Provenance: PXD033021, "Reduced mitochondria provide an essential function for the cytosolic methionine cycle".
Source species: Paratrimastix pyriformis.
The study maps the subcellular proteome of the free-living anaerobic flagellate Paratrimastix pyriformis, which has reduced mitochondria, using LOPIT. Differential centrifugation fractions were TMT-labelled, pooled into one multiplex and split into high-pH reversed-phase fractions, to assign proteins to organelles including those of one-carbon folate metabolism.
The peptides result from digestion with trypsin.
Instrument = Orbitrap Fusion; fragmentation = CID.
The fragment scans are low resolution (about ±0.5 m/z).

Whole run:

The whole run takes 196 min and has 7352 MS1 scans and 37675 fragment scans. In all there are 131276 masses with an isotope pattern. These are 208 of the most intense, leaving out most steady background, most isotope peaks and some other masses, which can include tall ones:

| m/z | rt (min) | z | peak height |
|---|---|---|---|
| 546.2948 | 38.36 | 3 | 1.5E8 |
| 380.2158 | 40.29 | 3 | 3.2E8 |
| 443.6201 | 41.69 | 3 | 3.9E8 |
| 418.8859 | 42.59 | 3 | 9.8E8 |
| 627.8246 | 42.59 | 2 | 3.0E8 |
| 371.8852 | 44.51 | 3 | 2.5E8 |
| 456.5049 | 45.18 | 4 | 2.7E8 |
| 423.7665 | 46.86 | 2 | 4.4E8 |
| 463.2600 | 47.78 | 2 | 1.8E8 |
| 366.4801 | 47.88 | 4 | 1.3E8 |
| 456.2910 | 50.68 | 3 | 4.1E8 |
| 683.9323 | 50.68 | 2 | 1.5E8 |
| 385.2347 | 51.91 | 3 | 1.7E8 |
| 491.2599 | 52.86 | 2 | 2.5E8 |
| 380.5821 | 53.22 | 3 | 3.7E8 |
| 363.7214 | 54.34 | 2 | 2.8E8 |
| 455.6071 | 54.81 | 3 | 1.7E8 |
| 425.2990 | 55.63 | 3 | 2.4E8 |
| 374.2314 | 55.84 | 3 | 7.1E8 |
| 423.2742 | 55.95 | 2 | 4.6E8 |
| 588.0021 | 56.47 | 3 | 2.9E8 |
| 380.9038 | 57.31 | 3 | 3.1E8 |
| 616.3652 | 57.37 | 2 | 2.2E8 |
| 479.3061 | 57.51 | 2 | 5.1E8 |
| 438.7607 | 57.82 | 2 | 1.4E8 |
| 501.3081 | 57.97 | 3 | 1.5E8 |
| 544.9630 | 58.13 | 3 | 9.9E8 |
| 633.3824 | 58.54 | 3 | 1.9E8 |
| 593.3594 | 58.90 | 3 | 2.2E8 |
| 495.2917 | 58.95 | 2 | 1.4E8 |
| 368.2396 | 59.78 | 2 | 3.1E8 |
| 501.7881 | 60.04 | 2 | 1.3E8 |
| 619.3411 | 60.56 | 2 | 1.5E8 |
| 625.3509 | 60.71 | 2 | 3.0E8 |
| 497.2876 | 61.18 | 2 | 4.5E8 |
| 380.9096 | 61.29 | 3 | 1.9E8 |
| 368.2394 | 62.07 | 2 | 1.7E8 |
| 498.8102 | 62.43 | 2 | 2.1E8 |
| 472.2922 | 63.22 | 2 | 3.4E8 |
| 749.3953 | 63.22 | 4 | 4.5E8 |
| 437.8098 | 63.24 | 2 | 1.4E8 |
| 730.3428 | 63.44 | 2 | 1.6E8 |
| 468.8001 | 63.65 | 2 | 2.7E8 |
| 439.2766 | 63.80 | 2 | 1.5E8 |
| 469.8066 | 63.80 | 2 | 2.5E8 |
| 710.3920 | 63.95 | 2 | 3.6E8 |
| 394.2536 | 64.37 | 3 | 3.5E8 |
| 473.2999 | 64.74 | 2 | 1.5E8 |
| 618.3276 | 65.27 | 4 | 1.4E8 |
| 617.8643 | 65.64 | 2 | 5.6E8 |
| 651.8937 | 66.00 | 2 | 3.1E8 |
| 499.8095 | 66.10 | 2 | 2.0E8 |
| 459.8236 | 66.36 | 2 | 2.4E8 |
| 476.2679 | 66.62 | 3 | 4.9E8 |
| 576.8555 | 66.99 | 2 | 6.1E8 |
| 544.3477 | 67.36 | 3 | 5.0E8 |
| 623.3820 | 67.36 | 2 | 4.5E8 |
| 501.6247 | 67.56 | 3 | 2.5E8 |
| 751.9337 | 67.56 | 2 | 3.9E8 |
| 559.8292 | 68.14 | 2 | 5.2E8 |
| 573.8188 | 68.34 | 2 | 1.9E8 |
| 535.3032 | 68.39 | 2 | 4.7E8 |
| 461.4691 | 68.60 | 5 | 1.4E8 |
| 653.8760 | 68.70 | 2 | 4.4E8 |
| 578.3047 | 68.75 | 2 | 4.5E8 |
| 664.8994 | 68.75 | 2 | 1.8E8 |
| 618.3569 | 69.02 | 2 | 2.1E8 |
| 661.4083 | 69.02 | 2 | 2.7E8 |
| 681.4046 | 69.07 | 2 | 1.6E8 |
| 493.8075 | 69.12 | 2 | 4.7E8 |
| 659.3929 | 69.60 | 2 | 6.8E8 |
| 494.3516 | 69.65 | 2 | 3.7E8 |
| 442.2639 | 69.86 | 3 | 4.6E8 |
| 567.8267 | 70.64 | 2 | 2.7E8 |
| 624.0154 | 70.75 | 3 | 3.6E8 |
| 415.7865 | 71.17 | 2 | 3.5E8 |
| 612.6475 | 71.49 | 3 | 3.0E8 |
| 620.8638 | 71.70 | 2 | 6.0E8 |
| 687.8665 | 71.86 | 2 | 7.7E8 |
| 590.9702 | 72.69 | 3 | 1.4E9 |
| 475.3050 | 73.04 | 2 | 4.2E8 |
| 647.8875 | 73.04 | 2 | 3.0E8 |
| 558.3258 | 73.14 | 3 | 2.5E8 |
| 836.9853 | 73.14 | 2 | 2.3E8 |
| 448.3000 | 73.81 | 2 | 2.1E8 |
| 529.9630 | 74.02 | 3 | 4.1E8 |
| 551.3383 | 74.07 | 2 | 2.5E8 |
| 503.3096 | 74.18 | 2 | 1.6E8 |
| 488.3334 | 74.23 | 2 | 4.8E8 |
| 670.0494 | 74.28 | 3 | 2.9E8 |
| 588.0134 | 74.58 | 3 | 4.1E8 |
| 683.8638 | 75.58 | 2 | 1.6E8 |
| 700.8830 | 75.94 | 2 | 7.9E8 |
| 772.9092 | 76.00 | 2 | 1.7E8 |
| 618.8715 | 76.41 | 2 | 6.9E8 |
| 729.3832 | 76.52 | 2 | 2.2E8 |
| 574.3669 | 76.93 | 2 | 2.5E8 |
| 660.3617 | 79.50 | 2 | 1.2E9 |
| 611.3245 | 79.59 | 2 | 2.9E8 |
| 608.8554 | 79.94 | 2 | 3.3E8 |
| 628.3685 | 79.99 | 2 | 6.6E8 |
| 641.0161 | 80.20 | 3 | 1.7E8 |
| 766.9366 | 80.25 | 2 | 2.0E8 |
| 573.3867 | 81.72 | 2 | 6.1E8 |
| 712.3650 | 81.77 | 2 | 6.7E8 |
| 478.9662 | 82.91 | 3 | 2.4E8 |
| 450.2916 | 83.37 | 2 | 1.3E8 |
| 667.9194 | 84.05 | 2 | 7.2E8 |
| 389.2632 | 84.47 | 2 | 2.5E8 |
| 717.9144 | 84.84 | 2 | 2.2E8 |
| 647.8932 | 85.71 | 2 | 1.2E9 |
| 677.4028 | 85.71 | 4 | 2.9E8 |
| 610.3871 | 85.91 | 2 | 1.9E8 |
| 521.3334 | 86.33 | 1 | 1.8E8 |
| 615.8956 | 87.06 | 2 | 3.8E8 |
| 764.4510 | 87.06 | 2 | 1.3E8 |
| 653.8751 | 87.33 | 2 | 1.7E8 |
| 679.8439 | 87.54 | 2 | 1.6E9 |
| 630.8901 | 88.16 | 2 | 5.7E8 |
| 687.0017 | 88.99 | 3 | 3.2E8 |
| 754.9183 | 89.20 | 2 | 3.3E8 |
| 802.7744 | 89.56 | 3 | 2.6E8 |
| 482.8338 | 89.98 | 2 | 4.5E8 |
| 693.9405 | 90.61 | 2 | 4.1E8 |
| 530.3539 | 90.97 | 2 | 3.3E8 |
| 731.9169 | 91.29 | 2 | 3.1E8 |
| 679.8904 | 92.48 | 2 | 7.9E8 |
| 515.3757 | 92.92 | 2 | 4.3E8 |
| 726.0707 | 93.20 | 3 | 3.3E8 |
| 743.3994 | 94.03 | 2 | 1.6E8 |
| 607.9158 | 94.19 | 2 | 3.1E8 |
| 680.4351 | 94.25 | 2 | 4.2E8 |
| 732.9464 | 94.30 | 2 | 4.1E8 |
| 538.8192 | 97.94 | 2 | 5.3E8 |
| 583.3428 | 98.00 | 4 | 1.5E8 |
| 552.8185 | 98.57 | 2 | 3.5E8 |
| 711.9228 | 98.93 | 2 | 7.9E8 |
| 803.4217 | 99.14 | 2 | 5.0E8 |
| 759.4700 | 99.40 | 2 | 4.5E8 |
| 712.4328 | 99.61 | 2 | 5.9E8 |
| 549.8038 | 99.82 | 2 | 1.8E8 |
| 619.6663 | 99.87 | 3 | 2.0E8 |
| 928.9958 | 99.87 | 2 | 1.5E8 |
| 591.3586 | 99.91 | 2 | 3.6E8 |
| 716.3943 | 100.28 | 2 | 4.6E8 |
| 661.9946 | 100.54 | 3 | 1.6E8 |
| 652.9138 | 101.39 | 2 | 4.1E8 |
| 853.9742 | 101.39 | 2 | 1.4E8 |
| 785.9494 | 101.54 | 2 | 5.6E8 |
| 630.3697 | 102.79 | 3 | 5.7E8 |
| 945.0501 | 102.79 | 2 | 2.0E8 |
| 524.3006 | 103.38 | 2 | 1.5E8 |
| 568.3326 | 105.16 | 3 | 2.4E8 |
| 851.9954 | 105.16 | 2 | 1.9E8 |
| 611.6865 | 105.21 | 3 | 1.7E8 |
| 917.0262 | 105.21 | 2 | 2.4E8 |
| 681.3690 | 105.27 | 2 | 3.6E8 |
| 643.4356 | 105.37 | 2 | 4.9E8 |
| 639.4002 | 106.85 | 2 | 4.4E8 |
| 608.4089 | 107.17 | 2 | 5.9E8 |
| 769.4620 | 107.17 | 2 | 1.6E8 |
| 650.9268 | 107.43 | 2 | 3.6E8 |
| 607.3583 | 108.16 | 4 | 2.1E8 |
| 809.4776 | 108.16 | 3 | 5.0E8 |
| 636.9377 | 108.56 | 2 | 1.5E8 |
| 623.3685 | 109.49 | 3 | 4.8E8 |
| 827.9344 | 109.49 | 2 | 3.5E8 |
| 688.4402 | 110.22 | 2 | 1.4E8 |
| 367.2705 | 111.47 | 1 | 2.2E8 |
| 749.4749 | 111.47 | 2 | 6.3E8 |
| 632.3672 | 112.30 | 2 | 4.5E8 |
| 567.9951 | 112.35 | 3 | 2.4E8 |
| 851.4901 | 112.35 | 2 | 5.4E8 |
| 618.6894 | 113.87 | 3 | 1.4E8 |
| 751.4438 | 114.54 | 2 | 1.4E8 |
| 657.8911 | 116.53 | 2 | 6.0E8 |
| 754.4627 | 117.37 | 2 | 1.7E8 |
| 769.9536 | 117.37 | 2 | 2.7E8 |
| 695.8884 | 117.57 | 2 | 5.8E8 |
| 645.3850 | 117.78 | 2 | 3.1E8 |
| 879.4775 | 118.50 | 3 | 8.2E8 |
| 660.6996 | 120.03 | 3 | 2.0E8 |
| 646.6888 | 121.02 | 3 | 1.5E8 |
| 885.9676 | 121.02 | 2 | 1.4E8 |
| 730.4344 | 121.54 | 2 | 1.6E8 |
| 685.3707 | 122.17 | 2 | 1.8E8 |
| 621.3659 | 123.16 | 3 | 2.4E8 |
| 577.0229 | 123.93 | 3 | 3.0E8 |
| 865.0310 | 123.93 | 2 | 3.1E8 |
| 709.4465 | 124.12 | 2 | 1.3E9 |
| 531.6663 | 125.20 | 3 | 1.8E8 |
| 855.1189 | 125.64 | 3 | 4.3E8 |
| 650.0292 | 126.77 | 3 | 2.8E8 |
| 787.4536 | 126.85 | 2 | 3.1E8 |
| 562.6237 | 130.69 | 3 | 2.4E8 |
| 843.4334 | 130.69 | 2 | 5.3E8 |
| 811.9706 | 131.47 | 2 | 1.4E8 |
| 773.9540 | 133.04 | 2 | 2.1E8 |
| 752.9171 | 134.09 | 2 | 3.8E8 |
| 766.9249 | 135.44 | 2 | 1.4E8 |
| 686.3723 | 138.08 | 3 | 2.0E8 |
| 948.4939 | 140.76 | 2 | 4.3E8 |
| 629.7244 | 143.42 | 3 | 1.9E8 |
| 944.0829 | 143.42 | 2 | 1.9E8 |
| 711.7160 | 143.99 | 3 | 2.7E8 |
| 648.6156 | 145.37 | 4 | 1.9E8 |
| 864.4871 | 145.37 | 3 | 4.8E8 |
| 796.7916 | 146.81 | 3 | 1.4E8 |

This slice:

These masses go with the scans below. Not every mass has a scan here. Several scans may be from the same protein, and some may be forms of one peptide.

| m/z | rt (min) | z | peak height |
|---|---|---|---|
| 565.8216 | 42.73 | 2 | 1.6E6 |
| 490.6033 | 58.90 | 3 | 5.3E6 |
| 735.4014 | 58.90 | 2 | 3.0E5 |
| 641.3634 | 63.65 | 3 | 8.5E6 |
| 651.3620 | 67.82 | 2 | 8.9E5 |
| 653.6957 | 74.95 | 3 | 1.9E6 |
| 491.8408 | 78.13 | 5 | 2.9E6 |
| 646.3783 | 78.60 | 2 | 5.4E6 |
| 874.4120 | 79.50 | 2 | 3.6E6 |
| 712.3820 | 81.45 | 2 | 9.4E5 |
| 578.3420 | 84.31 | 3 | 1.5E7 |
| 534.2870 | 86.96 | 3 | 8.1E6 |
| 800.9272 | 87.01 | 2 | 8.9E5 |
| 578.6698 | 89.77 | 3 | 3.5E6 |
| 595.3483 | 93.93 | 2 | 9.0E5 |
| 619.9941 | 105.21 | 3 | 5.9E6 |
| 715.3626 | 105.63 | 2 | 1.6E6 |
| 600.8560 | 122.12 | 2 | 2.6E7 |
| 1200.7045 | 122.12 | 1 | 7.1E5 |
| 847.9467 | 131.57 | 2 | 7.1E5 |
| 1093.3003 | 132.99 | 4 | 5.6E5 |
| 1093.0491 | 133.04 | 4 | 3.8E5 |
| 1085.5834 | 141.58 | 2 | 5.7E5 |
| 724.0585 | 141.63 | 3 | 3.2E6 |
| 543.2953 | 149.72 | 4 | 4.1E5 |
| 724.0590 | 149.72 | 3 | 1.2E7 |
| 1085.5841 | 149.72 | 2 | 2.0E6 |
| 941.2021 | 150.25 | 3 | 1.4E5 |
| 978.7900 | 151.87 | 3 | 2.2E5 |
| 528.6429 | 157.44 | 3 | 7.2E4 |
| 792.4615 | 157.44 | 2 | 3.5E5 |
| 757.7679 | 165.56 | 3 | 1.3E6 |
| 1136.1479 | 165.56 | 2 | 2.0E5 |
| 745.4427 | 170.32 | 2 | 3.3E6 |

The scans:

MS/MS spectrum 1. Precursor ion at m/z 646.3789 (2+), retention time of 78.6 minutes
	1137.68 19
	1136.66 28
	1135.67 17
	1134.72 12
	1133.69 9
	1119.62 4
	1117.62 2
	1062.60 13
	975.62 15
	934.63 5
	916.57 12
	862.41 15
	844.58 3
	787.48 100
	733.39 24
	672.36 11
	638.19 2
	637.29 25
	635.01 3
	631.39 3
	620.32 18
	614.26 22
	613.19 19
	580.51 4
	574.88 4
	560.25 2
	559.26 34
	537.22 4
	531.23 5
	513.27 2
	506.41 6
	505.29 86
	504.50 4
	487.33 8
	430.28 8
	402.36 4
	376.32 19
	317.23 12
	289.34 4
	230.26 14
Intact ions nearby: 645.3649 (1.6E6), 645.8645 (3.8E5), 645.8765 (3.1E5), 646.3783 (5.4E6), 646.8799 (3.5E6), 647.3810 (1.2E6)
Marked peaks: {"376.32": "y1", "505.29": "y2", "620.32": "y3", "733.39": "y4", "862.41": "y5", "975.62": "y6", "317.23": "b1", "430.28": "b2", "559.26": "b3", "672.36": "b4", "787.48": "b5", "916.57": "b6", "487.33": "y2-H2O", "844.58": "y5-H2O", "402.36": "a2", "531.23": "a3", "637.29": "prec-H2O^2", "506.41": "y2+i", "560.25": "b3+i"}
Proposed peptide: (+229.16)-SLEIDEK(+229.16) (prob. 99%)

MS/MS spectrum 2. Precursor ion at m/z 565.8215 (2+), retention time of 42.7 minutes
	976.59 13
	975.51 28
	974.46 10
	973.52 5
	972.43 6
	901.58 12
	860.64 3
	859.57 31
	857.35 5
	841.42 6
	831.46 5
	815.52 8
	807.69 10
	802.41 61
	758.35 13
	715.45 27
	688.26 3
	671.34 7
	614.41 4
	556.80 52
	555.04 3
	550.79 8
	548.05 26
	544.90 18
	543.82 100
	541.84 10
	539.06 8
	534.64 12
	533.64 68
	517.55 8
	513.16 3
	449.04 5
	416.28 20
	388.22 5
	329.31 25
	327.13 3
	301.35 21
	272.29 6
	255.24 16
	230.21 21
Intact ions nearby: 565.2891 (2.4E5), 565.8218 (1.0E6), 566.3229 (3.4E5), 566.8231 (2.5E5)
Marked peaks: {"272.29": "y2", "517.55": "y5", "715.45": "y7", "802.41": "y8", "329.31": "b1", "416.28": "b2", "614.41": "b4", "671.34": "b5", "758.35": "b6", "859.57": "b7", "255.24": "y2-NH3", "841.42": "b7-H2O", "301.35": "a1", "388.22": "a2", "831.46": "a7", "556.80": "prec-H2O^2", "860.64": "b7+i"}
Proposed peptide: (+229.16)-VSPTGSTPR (prob. 99%)

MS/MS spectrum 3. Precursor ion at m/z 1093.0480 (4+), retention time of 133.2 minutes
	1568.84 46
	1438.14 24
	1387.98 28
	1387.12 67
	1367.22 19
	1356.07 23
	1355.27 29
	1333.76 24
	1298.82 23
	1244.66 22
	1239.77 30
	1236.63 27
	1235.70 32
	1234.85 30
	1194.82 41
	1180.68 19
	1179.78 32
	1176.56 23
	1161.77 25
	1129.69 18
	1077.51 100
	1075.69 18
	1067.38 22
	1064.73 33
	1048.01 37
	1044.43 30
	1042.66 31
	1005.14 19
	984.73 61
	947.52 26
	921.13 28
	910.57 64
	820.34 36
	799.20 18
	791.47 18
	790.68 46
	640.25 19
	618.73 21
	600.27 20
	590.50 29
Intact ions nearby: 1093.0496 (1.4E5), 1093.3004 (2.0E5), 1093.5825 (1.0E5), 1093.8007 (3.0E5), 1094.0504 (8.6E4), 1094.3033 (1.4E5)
Marked peaks: {"640.25": "y3", "984.73": "y6", "1234.85": "y8", "1387.12": "y21^2", "600.27": "b3", "1042.66": "b7", "1179.78": "b8", "590.50": "b8^2", "947.52": "b15^2", "1048.01": "b17^2", "1129.69": "y16-H2O^2 or b27^3", "1161.77": "b19^2 or b8-H2O", "1333.76": "y9 or b10", "1180.68": "b8+i"}
Proposed peptide: (+229.16)-LQELEAEHGPYTPAQAEIDYQM(+15.99)YLVHINTEYTK(+229.16) (prob. 90%)

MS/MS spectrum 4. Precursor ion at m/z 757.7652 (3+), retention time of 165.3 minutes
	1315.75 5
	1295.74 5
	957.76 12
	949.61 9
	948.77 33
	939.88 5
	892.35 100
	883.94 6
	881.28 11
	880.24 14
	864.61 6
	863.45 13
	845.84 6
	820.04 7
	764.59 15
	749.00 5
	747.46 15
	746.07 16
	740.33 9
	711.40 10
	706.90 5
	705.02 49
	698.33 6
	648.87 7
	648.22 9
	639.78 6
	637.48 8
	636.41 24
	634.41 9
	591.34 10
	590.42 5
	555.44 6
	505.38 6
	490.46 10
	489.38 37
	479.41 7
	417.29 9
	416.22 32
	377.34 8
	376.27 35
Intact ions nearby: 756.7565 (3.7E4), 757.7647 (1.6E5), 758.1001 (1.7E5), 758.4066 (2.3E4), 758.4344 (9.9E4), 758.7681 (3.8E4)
Marked peaks: {"376.27": "y1", "489.38": "y2", "636.41": "y3", "764.59": "y4", "863.45": "y5", "880.24": "y14^2", "416.22": "b1", "711.40": "b4", "555.44": "b8^2", "1295.74": "b10", "648.22": "b10^2", "705.02": "b11^2", "892.35": "b14^2", "948.77": "b15^2", "747.46": "y4-NH3", "377.34": "y1+i", "417.29": "b1+i", "490.46": "y2+i", "637.48": "y3+i", "864.61": "y5+i"}
Proposed peptide: (+229.16)-WPPTPETAADLVQFLK(+229.16) (prob. 99%)

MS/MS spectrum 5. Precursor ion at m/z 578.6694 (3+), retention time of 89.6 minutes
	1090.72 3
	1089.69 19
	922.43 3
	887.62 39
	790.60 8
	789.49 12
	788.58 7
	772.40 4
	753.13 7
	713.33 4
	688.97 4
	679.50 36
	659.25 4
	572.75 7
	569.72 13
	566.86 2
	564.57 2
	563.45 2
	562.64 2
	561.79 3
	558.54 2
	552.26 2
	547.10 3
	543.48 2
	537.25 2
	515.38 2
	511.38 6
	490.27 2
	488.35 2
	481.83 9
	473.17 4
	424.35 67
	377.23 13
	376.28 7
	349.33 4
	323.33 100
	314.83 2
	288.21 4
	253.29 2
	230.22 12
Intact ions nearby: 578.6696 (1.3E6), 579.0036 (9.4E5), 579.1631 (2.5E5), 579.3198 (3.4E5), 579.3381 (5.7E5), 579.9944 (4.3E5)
Marked peaks: {"376.28": "y1", "323.33": "y3^2", "424.35": "y5^2", "481.83": "y6^2", "679.50": "y10^2", "377.23": "b1", "659.25": "b4", "772.40": "b5", "887.62": "b6", "1089.69": "b8", "515.38": "y2-NH3", "349.33": "a1", "572.75": "prec-H2O^3", "1090.72": "b8+i"}
Proposed peptide: (+229.16)-FPGQLN(+0.98)SDLRK(+229.16) (prob. 99%)

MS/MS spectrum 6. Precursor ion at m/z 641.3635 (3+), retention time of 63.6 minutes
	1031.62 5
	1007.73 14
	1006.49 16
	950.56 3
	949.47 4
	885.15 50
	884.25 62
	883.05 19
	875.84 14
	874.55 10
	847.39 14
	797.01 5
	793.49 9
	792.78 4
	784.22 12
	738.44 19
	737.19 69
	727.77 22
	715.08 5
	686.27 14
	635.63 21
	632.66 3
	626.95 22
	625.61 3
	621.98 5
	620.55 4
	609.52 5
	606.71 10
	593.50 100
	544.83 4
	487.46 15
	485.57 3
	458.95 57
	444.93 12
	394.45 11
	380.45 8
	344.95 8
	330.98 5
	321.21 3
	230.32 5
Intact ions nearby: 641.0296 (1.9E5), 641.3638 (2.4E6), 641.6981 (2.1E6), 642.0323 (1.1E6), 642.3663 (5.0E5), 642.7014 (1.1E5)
Marked peaks: {"949.47": "y8", "1006.49": "y9", "344.95": "b2^2", "394.45": "b3^2", "458.95": "b4^2", "487.46": "b5^2", "593.50": "b7^2", "621.98": "b8^2", "686.27": "b9^2", "874.55": "b12^2", "321.21": "y2-NH3", "784.22": "b11-H2O^2", "727.77": "b10-H2O^2 or b10-NH3^2", "635.63": "prec-H2O^3", "950.56": "y8+i"}
Proposed peptide: (+229.16)-TK(+229.16)VEGPDGQTIYR (prob. 99%)

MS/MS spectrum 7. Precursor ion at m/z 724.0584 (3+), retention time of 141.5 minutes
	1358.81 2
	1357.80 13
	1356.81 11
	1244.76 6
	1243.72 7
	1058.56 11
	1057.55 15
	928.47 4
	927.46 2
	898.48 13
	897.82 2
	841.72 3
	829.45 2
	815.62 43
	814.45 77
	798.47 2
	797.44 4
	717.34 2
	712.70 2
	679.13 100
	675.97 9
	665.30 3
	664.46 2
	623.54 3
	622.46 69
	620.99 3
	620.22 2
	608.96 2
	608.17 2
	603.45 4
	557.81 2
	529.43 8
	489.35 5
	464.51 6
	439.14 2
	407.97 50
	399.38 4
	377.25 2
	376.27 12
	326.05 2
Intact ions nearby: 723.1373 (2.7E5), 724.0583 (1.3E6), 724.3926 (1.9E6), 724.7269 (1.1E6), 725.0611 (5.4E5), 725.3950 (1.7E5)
Marked peaks: {"376.27": "y1", "489.35": "y2", "603.45": "y3", "717.34": "y4", "814.45": "y5", "407.97": "y5^2", "927.46": "y6", "464.51": "y6^2", "557.81": "y7^2", "829.45": "b5", "928.47": "b6", "1057.55": "b7", "529.43": "b7^2", "1243.72": "b8", "1356.81": "b9", "679.13": "b9^2", "841.72": "b12^2", "797.44": "y5-NH3", "665.30": "b4-NH3", "377.25": "y1+i", "798.47": "y5-NH3+i", "815.62": "y5+i", "1058.56": "b7+i", "1244.76": "b8+i"}
Proposed peptide: (+229.16)-N(+0.98)SSYFVEWIPNNIK(+229.16) (prob. 85%) / something else (prob. 15%)

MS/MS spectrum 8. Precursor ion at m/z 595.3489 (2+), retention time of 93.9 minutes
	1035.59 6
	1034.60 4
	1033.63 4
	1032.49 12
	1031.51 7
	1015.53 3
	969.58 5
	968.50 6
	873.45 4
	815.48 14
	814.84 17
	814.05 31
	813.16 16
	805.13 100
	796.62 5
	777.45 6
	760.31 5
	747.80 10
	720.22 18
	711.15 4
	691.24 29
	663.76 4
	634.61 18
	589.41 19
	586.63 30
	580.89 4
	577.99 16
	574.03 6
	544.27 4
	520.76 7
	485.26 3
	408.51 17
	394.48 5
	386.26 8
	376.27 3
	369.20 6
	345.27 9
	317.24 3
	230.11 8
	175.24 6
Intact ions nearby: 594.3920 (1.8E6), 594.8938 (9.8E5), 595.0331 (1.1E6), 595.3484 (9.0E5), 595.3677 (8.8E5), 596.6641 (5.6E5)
Marked peaks: {"175.24": "y1", "386.26": "y3", "760.31": "y6", "873.45": "y7", "317.24": "b1", "544.27": "b3", "691.24": "b4", "1015.53": "b7", "369.20": "y3-NH3", "586.63": "prec-H2O^2"}
Proposed peptide: (+229.16)-SLNFLPNR (prob. 99%)

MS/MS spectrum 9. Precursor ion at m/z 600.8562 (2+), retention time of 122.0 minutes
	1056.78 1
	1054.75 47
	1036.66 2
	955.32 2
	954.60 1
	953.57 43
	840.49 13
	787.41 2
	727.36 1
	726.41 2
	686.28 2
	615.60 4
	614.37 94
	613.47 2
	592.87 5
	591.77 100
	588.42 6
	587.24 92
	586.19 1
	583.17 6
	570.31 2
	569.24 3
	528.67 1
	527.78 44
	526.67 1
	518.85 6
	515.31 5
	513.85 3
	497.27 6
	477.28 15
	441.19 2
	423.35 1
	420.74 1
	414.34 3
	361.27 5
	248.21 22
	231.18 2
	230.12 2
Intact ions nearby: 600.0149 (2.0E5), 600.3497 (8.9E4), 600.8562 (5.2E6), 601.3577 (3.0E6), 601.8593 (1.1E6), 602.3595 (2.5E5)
Marked peaks: {"248.21": "y2", "361.27": "y3", "587.24": "y5", "686.28": "y6", "414.34": "b2", "515.31": "b3", "614.37": "b4", "840.49": "b6", "953.57": "b7", "1054.75": "b8", "569.24": "y5-H2O", "497.27": "b3-H2O", "591.77": "prec-H2O^2", "588.42": "y5+i", "954.60": "b7+i"}
Proposed peptide: (+229.16)-ALTVPELTQ (prob. 99%)

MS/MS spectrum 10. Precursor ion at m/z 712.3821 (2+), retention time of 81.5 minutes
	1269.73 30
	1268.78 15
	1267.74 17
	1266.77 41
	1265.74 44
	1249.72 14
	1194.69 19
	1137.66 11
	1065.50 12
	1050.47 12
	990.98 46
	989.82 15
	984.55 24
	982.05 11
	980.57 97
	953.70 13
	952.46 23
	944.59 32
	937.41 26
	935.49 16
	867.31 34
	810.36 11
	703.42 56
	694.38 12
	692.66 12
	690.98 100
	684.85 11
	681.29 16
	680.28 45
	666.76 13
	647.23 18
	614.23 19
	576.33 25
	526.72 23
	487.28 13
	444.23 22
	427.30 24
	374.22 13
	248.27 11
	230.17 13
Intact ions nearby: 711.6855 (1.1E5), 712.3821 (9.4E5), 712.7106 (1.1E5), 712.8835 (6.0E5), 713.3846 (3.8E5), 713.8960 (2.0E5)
Marked peaks: {"444.23": "y4", "614.23": "y6", "937.41": "y8", "1050.47": "y9", "374.22": "b2", "487.28": "b3", "647.23": "b4", "810.36": "b5", "867.31": "b6", "980.57": "b7", "1249.72": "b10", "952.46": "a7", "703.42": "prec-H2O^2"}
Proposed peptide: (+229.16)-GSIC(+57.02)YGLPATR (prob. 99%)

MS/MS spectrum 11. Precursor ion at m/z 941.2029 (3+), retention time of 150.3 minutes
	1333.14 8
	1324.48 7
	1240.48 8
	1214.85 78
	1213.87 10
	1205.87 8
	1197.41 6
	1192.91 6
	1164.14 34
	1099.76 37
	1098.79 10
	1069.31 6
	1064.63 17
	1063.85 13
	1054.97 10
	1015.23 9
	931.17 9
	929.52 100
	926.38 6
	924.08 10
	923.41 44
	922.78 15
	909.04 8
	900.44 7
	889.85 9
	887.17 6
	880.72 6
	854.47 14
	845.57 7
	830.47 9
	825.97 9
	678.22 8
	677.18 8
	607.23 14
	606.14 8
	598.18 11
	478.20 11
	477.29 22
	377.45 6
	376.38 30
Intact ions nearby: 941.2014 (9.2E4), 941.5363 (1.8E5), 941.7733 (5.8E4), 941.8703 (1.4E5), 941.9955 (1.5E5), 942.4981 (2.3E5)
Marked peaks: {"830.47": "y8", "1054.97": "y21^2", "825.97": "b13^2", "854.47": "b14^2", "889.85": "b15^2", "1324.48": "b24^2", "926.38": "y9-H2O", "845.57": "b14-H2O^2", "598.18": "b8^2 or y5-NH3"}
Proposed peptide: (+229.16)-WANLLRPDLLAASGAVNSAGLVVER (prob. 80%) / something else (prob. 20%)

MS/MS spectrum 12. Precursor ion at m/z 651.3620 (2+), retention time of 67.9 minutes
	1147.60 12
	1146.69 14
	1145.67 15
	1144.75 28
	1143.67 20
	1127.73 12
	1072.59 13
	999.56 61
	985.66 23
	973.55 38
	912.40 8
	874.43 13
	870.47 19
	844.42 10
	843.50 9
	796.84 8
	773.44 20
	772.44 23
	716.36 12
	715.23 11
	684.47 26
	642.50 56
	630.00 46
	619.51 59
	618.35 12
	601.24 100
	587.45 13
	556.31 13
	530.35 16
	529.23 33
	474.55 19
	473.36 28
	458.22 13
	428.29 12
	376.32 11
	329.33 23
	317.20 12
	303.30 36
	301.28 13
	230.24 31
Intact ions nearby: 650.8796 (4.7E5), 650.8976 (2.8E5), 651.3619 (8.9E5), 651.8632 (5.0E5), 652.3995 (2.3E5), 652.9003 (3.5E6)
Marked peaks: {"303.30": "y2", "618.35": "y4", "874.43": "y6", "973.55": "y7", "329.33": "b1", "428.29": "b2", "556.31": "b3", "684.47": "b4", "870.47": "b5", "999.56": "b6", "1127.73": "b7", "301.28": "a1", "642.50": "prec-H2O^2"}
Proposed peptide: (+229.16)-VVQQWEQR (prob. 99%)

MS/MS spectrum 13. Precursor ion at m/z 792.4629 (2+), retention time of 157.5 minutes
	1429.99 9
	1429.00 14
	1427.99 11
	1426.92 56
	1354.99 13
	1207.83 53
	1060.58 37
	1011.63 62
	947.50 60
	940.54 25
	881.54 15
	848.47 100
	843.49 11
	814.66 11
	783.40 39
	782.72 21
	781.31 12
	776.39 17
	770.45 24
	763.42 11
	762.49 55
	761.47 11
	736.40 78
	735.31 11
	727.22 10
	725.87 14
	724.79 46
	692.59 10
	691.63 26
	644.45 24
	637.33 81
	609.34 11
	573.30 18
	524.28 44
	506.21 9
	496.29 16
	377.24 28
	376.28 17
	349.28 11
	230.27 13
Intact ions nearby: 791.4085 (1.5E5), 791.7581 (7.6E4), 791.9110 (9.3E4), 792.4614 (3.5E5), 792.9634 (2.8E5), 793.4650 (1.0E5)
Marked peaks: {"573.30": "y5", "644.45": "y6", "848.47": "y8", "947.50": "y9", "1060.58": "y10", "1207.83": "y11", "377.24": "b1", "524.28": "b2", "637.33": "b3", "736.40": "b4", "940.54": "b6", "1011.63": "b7", "506.21": "b2-H2O", "776.39": "b5-NH3", "349.28": "a1", "496.29": "a2", "609.34": "a3", "783.40": "prec-H2O^2"}
Proposed peptide: (+229.16)-FFLVGFAPLTSR (prob. 99%)

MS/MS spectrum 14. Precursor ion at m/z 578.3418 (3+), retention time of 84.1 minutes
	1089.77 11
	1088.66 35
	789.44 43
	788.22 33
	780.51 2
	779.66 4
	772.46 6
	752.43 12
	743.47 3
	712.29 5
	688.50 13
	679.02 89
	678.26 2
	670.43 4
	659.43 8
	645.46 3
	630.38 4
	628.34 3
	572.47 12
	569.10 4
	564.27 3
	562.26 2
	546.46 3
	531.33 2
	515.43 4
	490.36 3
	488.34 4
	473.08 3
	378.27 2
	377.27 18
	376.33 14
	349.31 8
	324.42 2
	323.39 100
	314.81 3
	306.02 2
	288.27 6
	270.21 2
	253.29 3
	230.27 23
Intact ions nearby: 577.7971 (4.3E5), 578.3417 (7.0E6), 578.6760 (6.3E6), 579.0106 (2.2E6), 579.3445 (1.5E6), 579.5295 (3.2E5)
Against scan 5, this peptide measures about 0.98 Da lighter. The peaks in common include that scan's b1, b4, b5, y1, y3^2 and y10^2.
Marked peaks: {"376.33": "y1", "645.46": "y3", "323.39": "y3^2", "630.38": "y9^2", "679.02": "y10^2", "377.27": "b1", "531.33": "b3", "659.43": "b4", "772.46": "b5", "1088.66": "b8", "515.43": "y2-NH3", "743.47": "y4-NH3", "349.31": "a1", "572.47": "prec-H2O^3", "378.27": "b1+i", "1089.77": "b8+i"}
Proposed peptide: (+229.16)-FPGQLNSDLRK(+229.16) (prob. 99%)

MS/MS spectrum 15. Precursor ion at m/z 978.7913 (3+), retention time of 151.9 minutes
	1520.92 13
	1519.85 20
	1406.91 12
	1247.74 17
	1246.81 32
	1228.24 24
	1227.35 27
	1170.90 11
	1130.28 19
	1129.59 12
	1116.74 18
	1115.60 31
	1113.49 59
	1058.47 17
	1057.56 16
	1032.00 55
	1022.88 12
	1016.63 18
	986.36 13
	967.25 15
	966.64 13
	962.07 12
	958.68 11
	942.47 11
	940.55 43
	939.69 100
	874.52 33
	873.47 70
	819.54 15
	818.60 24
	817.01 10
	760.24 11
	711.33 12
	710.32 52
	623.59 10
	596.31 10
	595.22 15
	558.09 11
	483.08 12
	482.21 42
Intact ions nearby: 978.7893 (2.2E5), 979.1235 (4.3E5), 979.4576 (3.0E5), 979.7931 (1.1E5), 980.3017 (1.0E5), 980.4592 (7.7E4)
Marked peaks: {"482.21": "y3", "595.22": "y4", "710.32": "y5", "873.47": "y6", "1057.56": "y8", "1016.63": "b7", "1115.60": "b8", "1519.85": "b11", "760.24": "b11^2", "939.69": "b14^2", "1113.49": "b17^2", "1170.90": "b18^2", "1227.35": "b19^2", "1246.81": "y20^2 or b9", "483.08": "y3+i", "711.33": "y5+i", "874.52": "y6+i", "1116.74": "b8+i", "1520.92": "b11+i"}
Proposed peptide: (+229.16)-LVENSDEVMC(+57.02)IDNEALYDIC(+57.02)FR (prob. 99%)

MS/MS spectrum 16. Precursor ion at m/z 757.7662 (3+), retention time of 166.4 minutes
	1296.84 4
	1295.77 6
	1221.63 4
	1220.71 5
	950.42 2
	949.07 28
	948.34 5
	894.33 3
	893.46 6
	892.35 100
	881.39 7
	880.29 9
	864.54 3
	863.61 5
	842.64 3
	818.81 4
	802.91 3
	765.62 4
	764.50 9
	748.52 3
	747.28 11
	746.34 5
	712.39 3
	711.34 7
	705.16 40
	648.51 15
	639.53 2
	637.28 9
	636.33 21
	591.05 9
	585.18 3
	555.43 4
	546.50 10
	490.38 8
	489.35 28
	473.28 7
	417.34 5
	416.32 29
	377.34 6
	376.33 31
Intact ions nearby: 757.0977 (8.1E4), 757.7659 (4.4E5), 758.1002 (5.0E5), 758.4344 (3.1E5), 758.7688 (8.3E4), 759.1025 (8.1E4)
Same precursor as scan 4. Shared peaks include scan 4's b11^2, b14^2, y1, y2, y3, y4, y5 and y14^2.
Marked peaks: {"376.33": "y1", "489.35": "y2", "636.33": "y3", "764.50": "y4", "863.61": "y5", "880.29": "y14^2", "416.32": "b1", "711.34": "b4", "555.43": "b8^2", "591.05": "b9^2", "1295.77": "b10", "648.51": "b10^2", "705.16": "b11^2", "892.35": "b14^2", "639.53": "b10-H2O^2", "546.50": "y7^2 or b8-H2O^2", "377.34": "y1+i", "417.34": "b1+i", "490.38": "y2+i", "637.28": "y3+i", "712.39": "b4+i", "765.62": "y4+i", "864.54": "y5+i", "1296.84": "b10+i"}
Proposed peptide: (+229.16)-WPPTPETAADLVQFLK(+229.16) (prob. 99%)

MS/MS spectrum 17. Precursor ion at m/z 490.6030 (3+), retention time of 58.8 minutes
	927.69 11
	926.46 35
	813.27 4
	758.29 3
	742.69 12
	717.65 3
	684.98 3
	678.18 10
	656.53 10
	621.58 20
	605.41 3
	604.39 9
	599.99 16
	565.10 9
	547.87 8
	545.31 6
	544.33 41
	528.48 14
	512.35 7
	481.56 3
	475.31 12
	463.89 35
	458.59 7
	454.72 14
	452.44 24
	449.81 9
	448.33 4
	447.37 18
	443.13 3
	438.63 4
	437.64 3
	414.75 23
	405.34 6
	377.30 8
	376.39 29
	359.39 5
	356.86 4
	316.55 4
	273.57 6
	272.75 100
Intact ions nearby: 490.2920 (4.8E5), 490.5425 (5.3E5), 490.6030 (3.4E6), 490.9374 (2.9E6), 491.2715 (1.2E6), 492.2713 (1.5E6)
Marked peaks: {"376.39": "y1", "447.37": "y2", "544.33": "y3", "272.75": "y3^2", "356.86": "y5^2", "599.99": "y9^2", "656.53": "y10^2", "684.98": "y11^2", "758.29": "b7", "926.46": "b9", "463.89": "b9^2", "512.35": "b10^2", "547.87": "b11^2", "454.72": "b9-H2O^2", "377.30": "y1+i", "448.33": "y2+i", "545.31": "y3+i"}
Proposed peptide: TGLDAHYPAPAK(+229.16) (prob. 99%)

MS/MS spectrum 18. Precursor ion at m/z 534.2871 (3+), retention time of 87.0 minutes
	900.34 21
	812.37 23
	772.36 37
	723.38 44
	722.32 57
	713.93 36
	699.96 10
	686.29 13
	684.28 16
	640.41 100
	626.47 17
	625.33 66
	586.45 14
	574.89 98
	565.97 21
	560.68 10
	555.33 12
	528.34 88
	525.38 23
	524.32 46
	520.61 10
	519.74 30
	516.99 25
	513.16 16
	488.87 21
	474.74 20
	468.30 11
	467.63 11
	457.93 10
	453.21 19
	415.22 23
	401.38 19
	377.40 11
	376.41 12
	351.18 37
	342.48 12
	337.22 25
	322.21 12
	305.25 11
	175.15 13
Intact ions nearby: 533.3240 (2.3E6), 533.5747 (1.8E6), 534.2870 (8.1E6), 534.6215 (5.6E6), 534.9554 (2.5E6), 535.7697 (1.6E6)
Marked peaks: {"175.15": "y1", "322.21": "y2", "453.21": "y3", "524.32": "y4", "625.33": "y5", "772.36": "y6", "900.34": "y7", "351.18": "b4^2", "415.22": "b5^2", "488.87": "b6^2", "574.89": "b8^2", "640.41": "b9^2", "713.93": "b10^2", "468.30": "b2-NH3", "555.33": "b3-NH3", "684.28": "b4-NH3", "565.97": "b8-H2O^2", "528.34": "prec-H2O^3", "626.47": "y5+i"}
Proposed peptide: (+229.16)-RVSEQFTAMFR (prob. 99%)

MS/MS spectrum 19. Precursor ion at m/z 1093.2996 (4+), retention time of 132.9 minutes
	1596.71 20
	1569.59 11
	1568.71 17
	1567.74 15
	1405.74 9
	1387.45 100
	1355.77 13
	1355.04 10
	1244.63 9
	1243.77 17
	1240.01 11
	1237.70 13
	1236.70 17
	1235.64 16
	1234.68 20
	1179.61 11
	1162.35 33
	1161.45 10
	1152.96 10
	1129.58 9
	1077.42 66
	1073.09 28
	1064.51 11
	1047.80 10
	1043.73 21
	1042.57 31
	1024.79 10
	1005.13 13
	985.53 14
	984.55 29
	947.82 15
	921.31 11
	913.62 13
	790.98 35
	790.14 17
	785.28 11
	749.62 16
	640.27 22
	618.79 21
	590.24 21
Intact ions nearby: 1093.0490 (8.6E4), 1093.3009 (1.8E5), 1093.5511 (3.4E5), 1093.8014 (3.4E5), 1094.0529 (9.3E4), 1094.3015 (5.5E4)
Marked peaks: {"640.27": "y3", "984.55": "y6", "1234.68": "y8", "1024.79": "y14^2", "1567.74": "y24^2", "1064.51": "y25^3", "913.62": "b6", "1042.57": "b7", "1179.61": "b8", "590.24": "b8^2", "1236.70": "b9", "618.79": "b9^2", "947.82": "b15^2", "1047.80": "b17^2", "1568.71": "b25^2", "1129.58": "b27^3 or y16-H2O^2", "985.53": "y6+i", "1043.73": "b7+i", "1235.64": "y8+i", "1237.70": "b9+i"}
Proposed peptide: (+229.16)-LQELEAEHGPYTPAQAEIDYQM(+15.99)YLVHINTEYTK(+229.16) as its M+1 isotope (prob. 60%) / (+229.16)-LQELEAEHGPYTPAQ(+0.98)AEIDYQM(+15.99)YLVHINTEYTK(+229.16) (prob. 20%) / (+229.16)-LQELEAEHGPYTPAQAEIDYQ(+0.98)M(+15.99)YLVHINTEYTK(+229.16) (prob. 10%) / something else (prob. 10%)

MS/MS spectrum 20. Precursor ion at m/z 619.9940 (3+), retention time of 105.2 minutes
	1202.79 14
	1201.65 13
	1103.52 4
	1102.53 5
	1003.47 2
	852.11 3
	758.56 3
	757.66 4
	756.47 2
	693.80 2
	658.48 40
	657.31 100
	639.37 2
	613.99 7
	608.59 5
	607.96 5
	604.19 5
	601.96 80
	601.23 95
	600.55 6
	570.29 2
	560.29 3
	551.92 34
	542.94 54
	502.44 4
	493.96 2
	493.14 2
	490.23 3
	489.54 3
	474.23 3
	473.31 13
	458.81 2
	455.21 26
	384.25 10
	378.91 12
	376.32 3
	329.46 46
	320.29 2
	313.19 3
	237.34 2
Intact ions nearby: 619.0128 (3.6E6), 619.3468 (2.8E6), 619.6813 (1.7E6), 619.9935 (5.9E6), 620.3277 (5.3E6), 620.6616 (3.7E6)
Marked peaks: {"376.32": "y1", "473.31": "y2", "237.34": "y2^2", "560.29": "y3", "657.31": "y4", "329.46": "y4^2", "756.47": "y5", "378.91": "y5^2", "1003.47": "b6", "502.44": "b6^2", "1102.53": "b7", "551.92": "b7^2", "1201.65": "b8", "601.23": "b8^2", "455.21": "y2-H2O", "639.37": "y4-H2O", "490.23": "b2-H2O", "493.14": "b6-H2O^2", "542.94": "b7-H2O^2", "474.23": "y2+i", "658.48": "y4+i", "1103.52": "b7+i"}
Proposed peptide: (+229.16)-M(+15.99)MC(+57.02)TFSVVPSPK(+229.16) (prob. 75%) / (+229.16)-MM(+15.99)C(+57.02)TFSVVPSPK(+229.16) (prob. 25%)
Too few site-determining ions to place the modification firmly.

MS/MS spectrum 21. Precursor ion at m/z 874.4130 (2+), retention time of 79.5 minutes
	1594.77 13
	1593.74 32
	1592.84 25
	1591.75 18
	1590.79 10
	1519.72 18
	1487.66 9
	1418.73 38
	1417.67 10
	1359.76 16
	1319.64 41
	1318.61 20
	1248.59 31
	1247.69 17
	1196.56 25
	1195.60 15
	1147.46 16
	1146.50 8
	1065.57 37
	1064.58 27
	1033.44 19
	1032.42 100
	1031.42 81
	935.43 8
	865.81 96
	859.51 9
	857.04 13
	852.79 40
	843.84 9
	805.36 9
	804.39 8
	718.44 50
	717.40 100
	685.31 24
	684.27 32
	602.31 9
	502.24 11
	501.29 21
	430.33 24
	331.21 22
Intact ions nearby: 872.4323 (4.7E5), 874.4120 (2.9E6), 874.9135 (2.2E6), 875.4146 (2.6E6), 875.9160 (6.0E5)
Marked peaks: {"684.27": "y5", "1031.42": "y8", "1146.50": "y9", "1247.69": "y10", "1318.61": "y11", "1417.67": "y12", "331.21": "b1", "430.33": "b2", "501.29": "b3", "602.31": "b4", "717.40": "b5", "804.39": "b6", "935.43": "b7", "1064.58": "b8", "1195.60": "b9", "865.81": "prec-H2O^2", "718.44": "b5+i"}
Proposed peptide: (+229.16)-TVATDSMEMYQSR (prob. 99%)

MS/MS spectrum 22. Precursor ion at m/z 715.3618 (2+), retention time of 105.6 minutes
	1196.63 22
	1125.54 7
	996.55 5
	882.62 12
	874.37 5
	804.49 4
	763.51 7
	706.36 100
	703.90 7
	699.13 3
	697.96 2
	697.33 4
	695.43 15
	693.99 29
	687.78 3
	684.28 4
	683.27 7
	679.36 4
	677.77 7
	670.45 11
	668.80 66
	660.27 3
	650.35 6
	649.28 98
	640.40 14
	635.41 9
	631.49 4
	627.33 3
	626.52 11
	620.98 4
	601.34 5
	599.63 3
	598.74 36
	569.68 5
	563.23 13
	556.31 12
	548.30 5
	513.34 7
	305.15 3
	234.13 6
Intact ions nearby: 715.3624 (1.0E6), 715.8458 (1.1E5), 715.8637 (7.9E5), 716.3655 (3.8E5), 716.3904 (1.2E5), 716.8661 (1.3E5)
Marked peaks: {"234.13": "y3", "305.15": "y4", "548.30": "y6", "874.37": "y8", "556.31": "b3", "882.62": "b5", "996.55": "b6", "1125.54": "b7", "1196.63": "b8", "706.36": "prec-H2O^2"}
Proposed peptide: (+229.16)-INVYYNEATGG (prob. 99%)

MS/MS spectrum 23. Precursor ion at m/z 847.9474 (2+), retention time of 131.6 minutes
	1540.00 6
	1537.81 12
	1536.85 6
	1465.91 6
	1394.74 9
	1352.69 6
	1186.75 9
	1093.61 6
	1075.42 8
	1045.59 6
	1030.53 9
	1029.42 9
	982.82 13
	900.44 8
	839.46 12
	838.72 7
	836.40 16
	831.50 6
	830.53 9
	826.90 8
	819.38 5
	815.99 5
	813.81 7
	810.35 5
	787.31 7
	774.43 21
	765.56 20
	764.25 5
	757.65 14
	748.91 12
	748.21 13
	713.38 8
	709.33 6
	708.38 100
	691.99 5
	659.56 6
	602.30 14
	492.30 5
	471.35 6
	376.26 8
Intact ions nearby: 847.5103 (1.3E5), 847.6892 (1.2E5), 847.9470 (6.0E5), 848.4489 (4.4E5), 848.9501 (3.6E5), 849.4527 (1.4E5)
Marked peaks: {"492.30": "y4", "1093.61": "y9", "1394.74": "y12", "602.30": "b4", "659.56": "b5", "787.31": "b6", "900.44": "b7", "708.38": "b11^2", "765.56": "b12^2", "1075.42": "y9-H2O", "1029.42": "b8-H2O", "1186.75": "b9-NH3"}
Proposed peptide: (+229.16)-AGPFGQIFRPDNF (prob. 99%)

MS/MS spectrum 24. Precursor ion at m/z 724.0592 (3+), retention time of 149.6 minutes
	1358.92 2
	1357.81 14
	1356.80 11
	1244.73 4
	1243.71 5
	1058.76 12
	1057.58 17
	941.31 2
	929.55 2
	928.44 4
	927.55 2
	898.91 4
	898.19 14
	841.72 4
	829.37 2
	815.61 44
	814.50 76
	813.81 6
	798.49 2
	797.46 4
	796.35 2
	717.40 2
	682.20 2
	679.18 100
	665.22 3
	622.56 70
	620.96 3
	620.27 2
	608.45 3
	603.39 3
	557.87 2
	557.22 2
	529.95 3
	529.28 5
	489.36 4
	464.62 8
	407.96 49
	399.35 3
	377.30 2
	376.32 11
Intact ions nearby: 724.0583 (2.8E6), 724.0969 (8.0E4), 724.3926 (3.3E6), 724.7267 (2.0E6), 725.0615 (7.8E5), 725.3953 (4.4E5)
Same precursor as scan 7, but 8 min later. Recurring here: scan 7's b12^2, y1, y2, y3, y4, y5, y5^2 and y6.
Marked peaks: {"376.32": "y1", "489.36": "y2", "603.39": "y3", "717.40": "y4", "814.50": "y5", "407.96": "y5^2", "927.55": "y6", "557.22": "y7^2", "829.37": "b5", "928.44": "b6", "1057.58": "b7", "529.28": "b7^2", "1243.71": "b8", "622.56": "b8^2", "1356.80": "b9", "679.18": "b9^2", "841.72": "b12^2", "898.19": "b13^2", "797.46": "y5-NH3", "665.22": "b4-NH3", "377.30": "y1+i", "798.49": "y5-NH3+i", "815.61": "y5+i", "929.55": "b6+i", "1058.76": "b7+i", "1244.73": "b8+i"}
Proposed peptide: (+229.16)-N(+0.98)SSYFVEWIPNNIK(+229.16) (prob. 90%)

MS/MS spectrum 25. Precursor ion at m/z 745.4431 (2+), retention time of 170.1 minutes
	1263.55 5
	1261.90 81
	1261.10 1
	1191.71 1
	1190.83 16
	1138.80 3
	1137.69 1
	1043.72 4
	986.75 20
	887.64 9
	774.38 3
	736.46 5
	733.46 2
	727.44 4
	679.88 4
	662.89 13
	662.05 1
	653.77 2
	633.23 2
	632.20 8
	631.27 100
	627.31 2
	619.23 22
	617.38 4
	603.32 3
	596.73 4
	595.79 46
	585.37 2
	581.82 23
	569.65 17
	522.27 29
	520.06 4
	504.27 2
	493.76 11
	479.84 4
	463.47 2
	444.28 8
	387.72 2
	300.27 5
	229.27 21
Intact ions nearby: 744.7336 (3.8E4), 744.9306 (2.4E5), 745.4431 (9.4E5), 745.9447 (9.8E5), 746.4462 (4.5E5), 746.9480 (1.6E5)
Marked peaks: {"229.27": "y2", "300.27": "y3", "504.27": "y5", "603.32": "y6", "887.64": "b5", "444.28": "b5^2", "986.75": "b6", "493.76": "b6^2", "1043.72": "b7", "522.27": "b7^2", "1190.83": "b8", "595.79": "b8^2", "1261.90": "b9", "631.27": "b9^2", "736.46": "prec-H2O^2", "1191.71": "b8+i"}
Proposed peptide: (+229.16)-LHFFLVGFAPL (prob. 99%)

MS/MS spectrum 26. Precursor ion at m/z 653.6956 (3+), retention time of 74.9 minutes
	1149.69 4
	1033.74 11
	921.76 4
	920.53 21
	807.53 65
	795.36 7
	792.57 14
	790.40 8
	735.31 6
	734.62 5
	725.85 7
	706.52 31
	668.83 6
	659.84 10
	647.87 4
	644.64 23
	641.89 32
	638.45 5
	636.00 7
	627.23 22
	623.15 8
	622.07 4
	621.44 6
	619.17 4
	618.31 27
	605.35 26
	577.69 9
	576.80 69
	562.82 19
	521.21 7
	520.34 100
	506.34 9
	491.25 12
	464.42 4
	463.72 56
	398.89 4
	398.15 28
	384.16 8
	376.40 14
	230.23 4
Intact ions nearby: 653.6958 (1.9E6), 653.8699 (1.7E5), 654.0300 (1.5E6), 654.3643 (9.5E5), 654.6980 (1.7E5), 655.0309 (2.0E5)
Marked peaks: {"376.40": "y1", "491.25": "y2", "605.35": "y3", "706.52": "y4", "807.53": "y5", "920.53": "y6", "1033.74": "y7", "795.36": "b5", "398.15": "b5^2", "520.34": "b7^2", "576.80": "b8^2", "627.23": "b9^2", "735.31": "b11^2", "792.57": "b12^2", "790.40": "y5-NH3", "618.31": "b9-H2O^2", "668.83": "b10-H2O^2", "725.85": "b11-H2O^2", "463.72": "b6^2 or y10^3", "647.87": "prec-H2O^3"}
Proposed peptide: (+229.16)-INNSHMLITTNDK(+229.16) (prob. 99%)

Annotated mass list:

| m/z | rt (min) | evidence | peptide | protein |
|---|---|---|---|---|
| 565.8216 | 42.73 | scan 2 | (+229.16)-VSPTGSTPR | Serine/threonine-protein phosphatase 2A 55 kDa regulatory subunit B (A0ABQ8UQM3) |
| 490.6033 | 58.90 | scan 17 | TGLDAHYPAPAK(+229.16) | Trehalase (A0ABQ8UFV5) |
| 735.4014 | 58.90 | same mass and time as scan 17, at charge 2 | TGLDAHYPAPAK(+229.16) | Trehalase (A0ABQ8UFV5) |
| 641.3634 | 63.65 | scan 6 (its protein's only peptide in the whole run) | (+229.16)-TK(+229.16)VEGPDGQTIYR | U3 small nucleolar RNA-associated protein 11 (A0ABQ8UAC1) (rests on one peptide) |
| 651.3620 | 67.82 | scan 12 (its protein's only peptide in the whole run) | (+229.16)-VVQQWEQR | Uncharacterized protein (A0ABQ8UMN7) (rests on one peptide) |
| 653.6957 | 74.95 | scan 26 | (+229.16)-INNSHMLITTNDK(+229.16) | Serine/threonine-protein phosphatase 2A 55 kDa regulatory subunit B (A0ABQ8UQM3) |
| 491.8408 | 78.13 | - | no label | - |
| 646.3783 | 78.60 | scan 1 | (+229.16)-SLEIDEK(+229.16) | Serine/threonine-protein phosphatase 2A 55 kDa regulatory subunit B (A0ABQ8UQM3) |
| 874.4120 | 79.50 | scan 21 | (+229.16)-TVATDSMEMYQSR | Trehalase (A0ABQ8UFV5) |
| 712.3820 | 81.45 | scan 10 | (+229.16)-GSIC(+57.02)YGLPATR | Uncharacterized protein (A0ABQ8U9E3) |
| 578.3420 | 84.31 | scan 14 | (+229.16)-FPGQLNSDLRK(+229.16) | Tubulin beta chain (A0ABQ8UUD6) |
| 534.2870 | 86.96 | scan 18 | (+229.16)-RVSEQFTAMFR | Tubulin beta chain (A0ABQ8UUD6) |
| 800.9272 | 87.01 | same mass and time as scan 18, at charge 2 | (+229.16)-RVSEQFTAMFR | Tubulin beta chain (A0ABQ8UUD6) |
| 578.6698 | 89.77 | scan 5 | (+229.16)-FPGQLN(+0.98)SDLRK(+229.16) | Tubulin beta chain (A0ABQ8UUD6) |
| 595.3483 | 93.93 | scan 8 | (+229.16)-SLNFLPNR | Uncharacterized protein (A0ABQ8U9E3) |
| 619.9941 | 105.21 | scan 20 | (+229.16)-M(+15.99)MC(+57.02)TFSVVPSPK(+229.16) (site uncertain) | Tubulin beta chain (A0ABQ8UUD6) |
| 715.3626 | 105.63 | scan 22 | (+229.16)-INVYYNEATGG | Tubulin beta chain (A0ABQ8UUD6) |
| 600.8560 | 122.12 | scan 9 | (+229.16)-ALTVPELTQ | Tubulin beta chain (A0ABQ8UUD6) |
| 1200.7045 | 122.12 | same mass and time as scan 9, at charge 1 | (+229.16)-ALTVPELTQ | Tubulin beta chain (A0ABQ8UUD6) |
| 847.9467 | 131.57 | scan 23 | (+229.16)-AGPFGQIFRPDNF | Tubulin beta chain (A0ABQ8UUD6) |
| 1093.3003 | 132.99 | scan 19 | (+229.16)-LQELEAEHGPYTPAQAEIDYQM(+15.99)YLVHINTEYTK(+229.16) as its M+1 isotope (modification uncertain) | Trehalase (A0ABQ8UFV5) |
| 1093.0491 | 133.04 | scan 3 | (+229.16)-LQELEAEHGPYTPAQAEIDYQM(+15.99)YLVHINTEYTK(+229.16) | Trehalase (A0ABQ8UFV5) |
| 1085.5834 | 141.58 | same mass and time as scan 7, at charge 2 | (+229.16)-N(+0.98)SSYFVEWIPNNIK(+229.16) | Tubulin beta chain (A0ABQ8UUD6) |
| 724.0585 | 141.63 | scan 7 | (+229.16)-N(+0.98)SSYFVEWIPNNIK(+229.16) | Tubulin beta chain (A0ABQ8UUD6) |
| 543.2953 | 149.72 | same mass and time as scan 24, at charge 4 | (+229.16)-N(+0.98)SSYFVEWIPNNIK(+229.16) | Tubulin beta chain (A0ABQ8UUD6) |
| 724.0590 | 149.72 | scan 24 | (+229.16)-N(+0.98)SSYFVEWIPNNIK(+229.16) | Tubulin beta chain (A0ABQ8UUD6) |
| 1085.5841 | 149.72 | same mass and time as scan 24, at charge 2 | (+229.16)-N(+0.98)SSYFVEWIPNNIK(+229.16) | Tubulin beta chain (A0ABQ8UUD6) |
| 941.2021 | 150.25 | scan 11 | (+229.16)-WANLLRPDLLAASGAVNSAGLVVER (uncertain) | Uncharacterized protein (A0ABQ8U9E3), if the peptide is right |
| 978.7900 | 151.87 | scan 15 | (+229.16)-LVENSDEVMC(+57.02)IDNEALYDIC(+57.02)FR | Tubulin beta chain (A0ABQ8UUD6) |
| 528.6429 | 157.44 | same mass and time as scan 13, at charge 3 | (+229.16)-FFLVGFAPLTSR | Tubulin beta chain (A0ABQ8UUD6) |
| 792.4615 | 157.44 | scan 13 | (+229.16)-FFLVGFAPLTSR | Tubulin beta chain (A0ABQ8UUD6) |
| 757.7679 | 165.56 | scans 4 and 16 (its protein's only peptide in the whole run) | (+229.16)-WPPTPETAADLVQFLK(+229.16) | Serine/threonine-protein phosphatase (A0ABQ8UD17) (rests on one peptide) |
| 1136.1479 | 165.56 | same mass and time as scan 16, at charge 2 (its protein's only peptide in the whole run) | (+229.16)-WPPTPETAADLVQFLK(+229.16) | Serine/threonine-protein phosphatase (A0ABQ8UD17) (rests on one peptide) |
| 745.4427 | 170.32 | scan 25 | (+229.16)-LHFFLVGFAPL | Tubulin beta chain (A0ABQ8UUD6) |

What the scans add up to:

- Scans 1, 2 and 26: 3 peptides of Serine/threonine-protein phosphatase 2A 55 kDa regulatory subunit B (PAPYR_2024, A0ABQ8UQM3). These scans cover residues 55-63, 93-99 and 109-121 of its 399 residues.
- Scans 3, 17, 19 and 21: 3 peptides of Trehalase (PAPYR_6111, A0ABQ8UFV5). These scans cover residues 953-998 and 1058-1069 of its 1071 residues.
- Scans 5, 7, 9, 13, 14, 15, 18, 20, 22, 23, 24 and 25: 10 peptides of Tubulin beta chain (PAPYR_744, A0ABQ8UUD6). These scans cover residues 47-57, 78-90, 163-174, 192-213, 242-252, 263-276, 283-291, 337-350 and 380-390 of its 452 residues.
- Scans 8 and 10: 2 peptides of Uncharacterized protein (PAPYR_9021, A0ABQ8U9E3). These scans cover residues 335-342 and 440-450 of its 488 residues. Scan 11 may belong here too.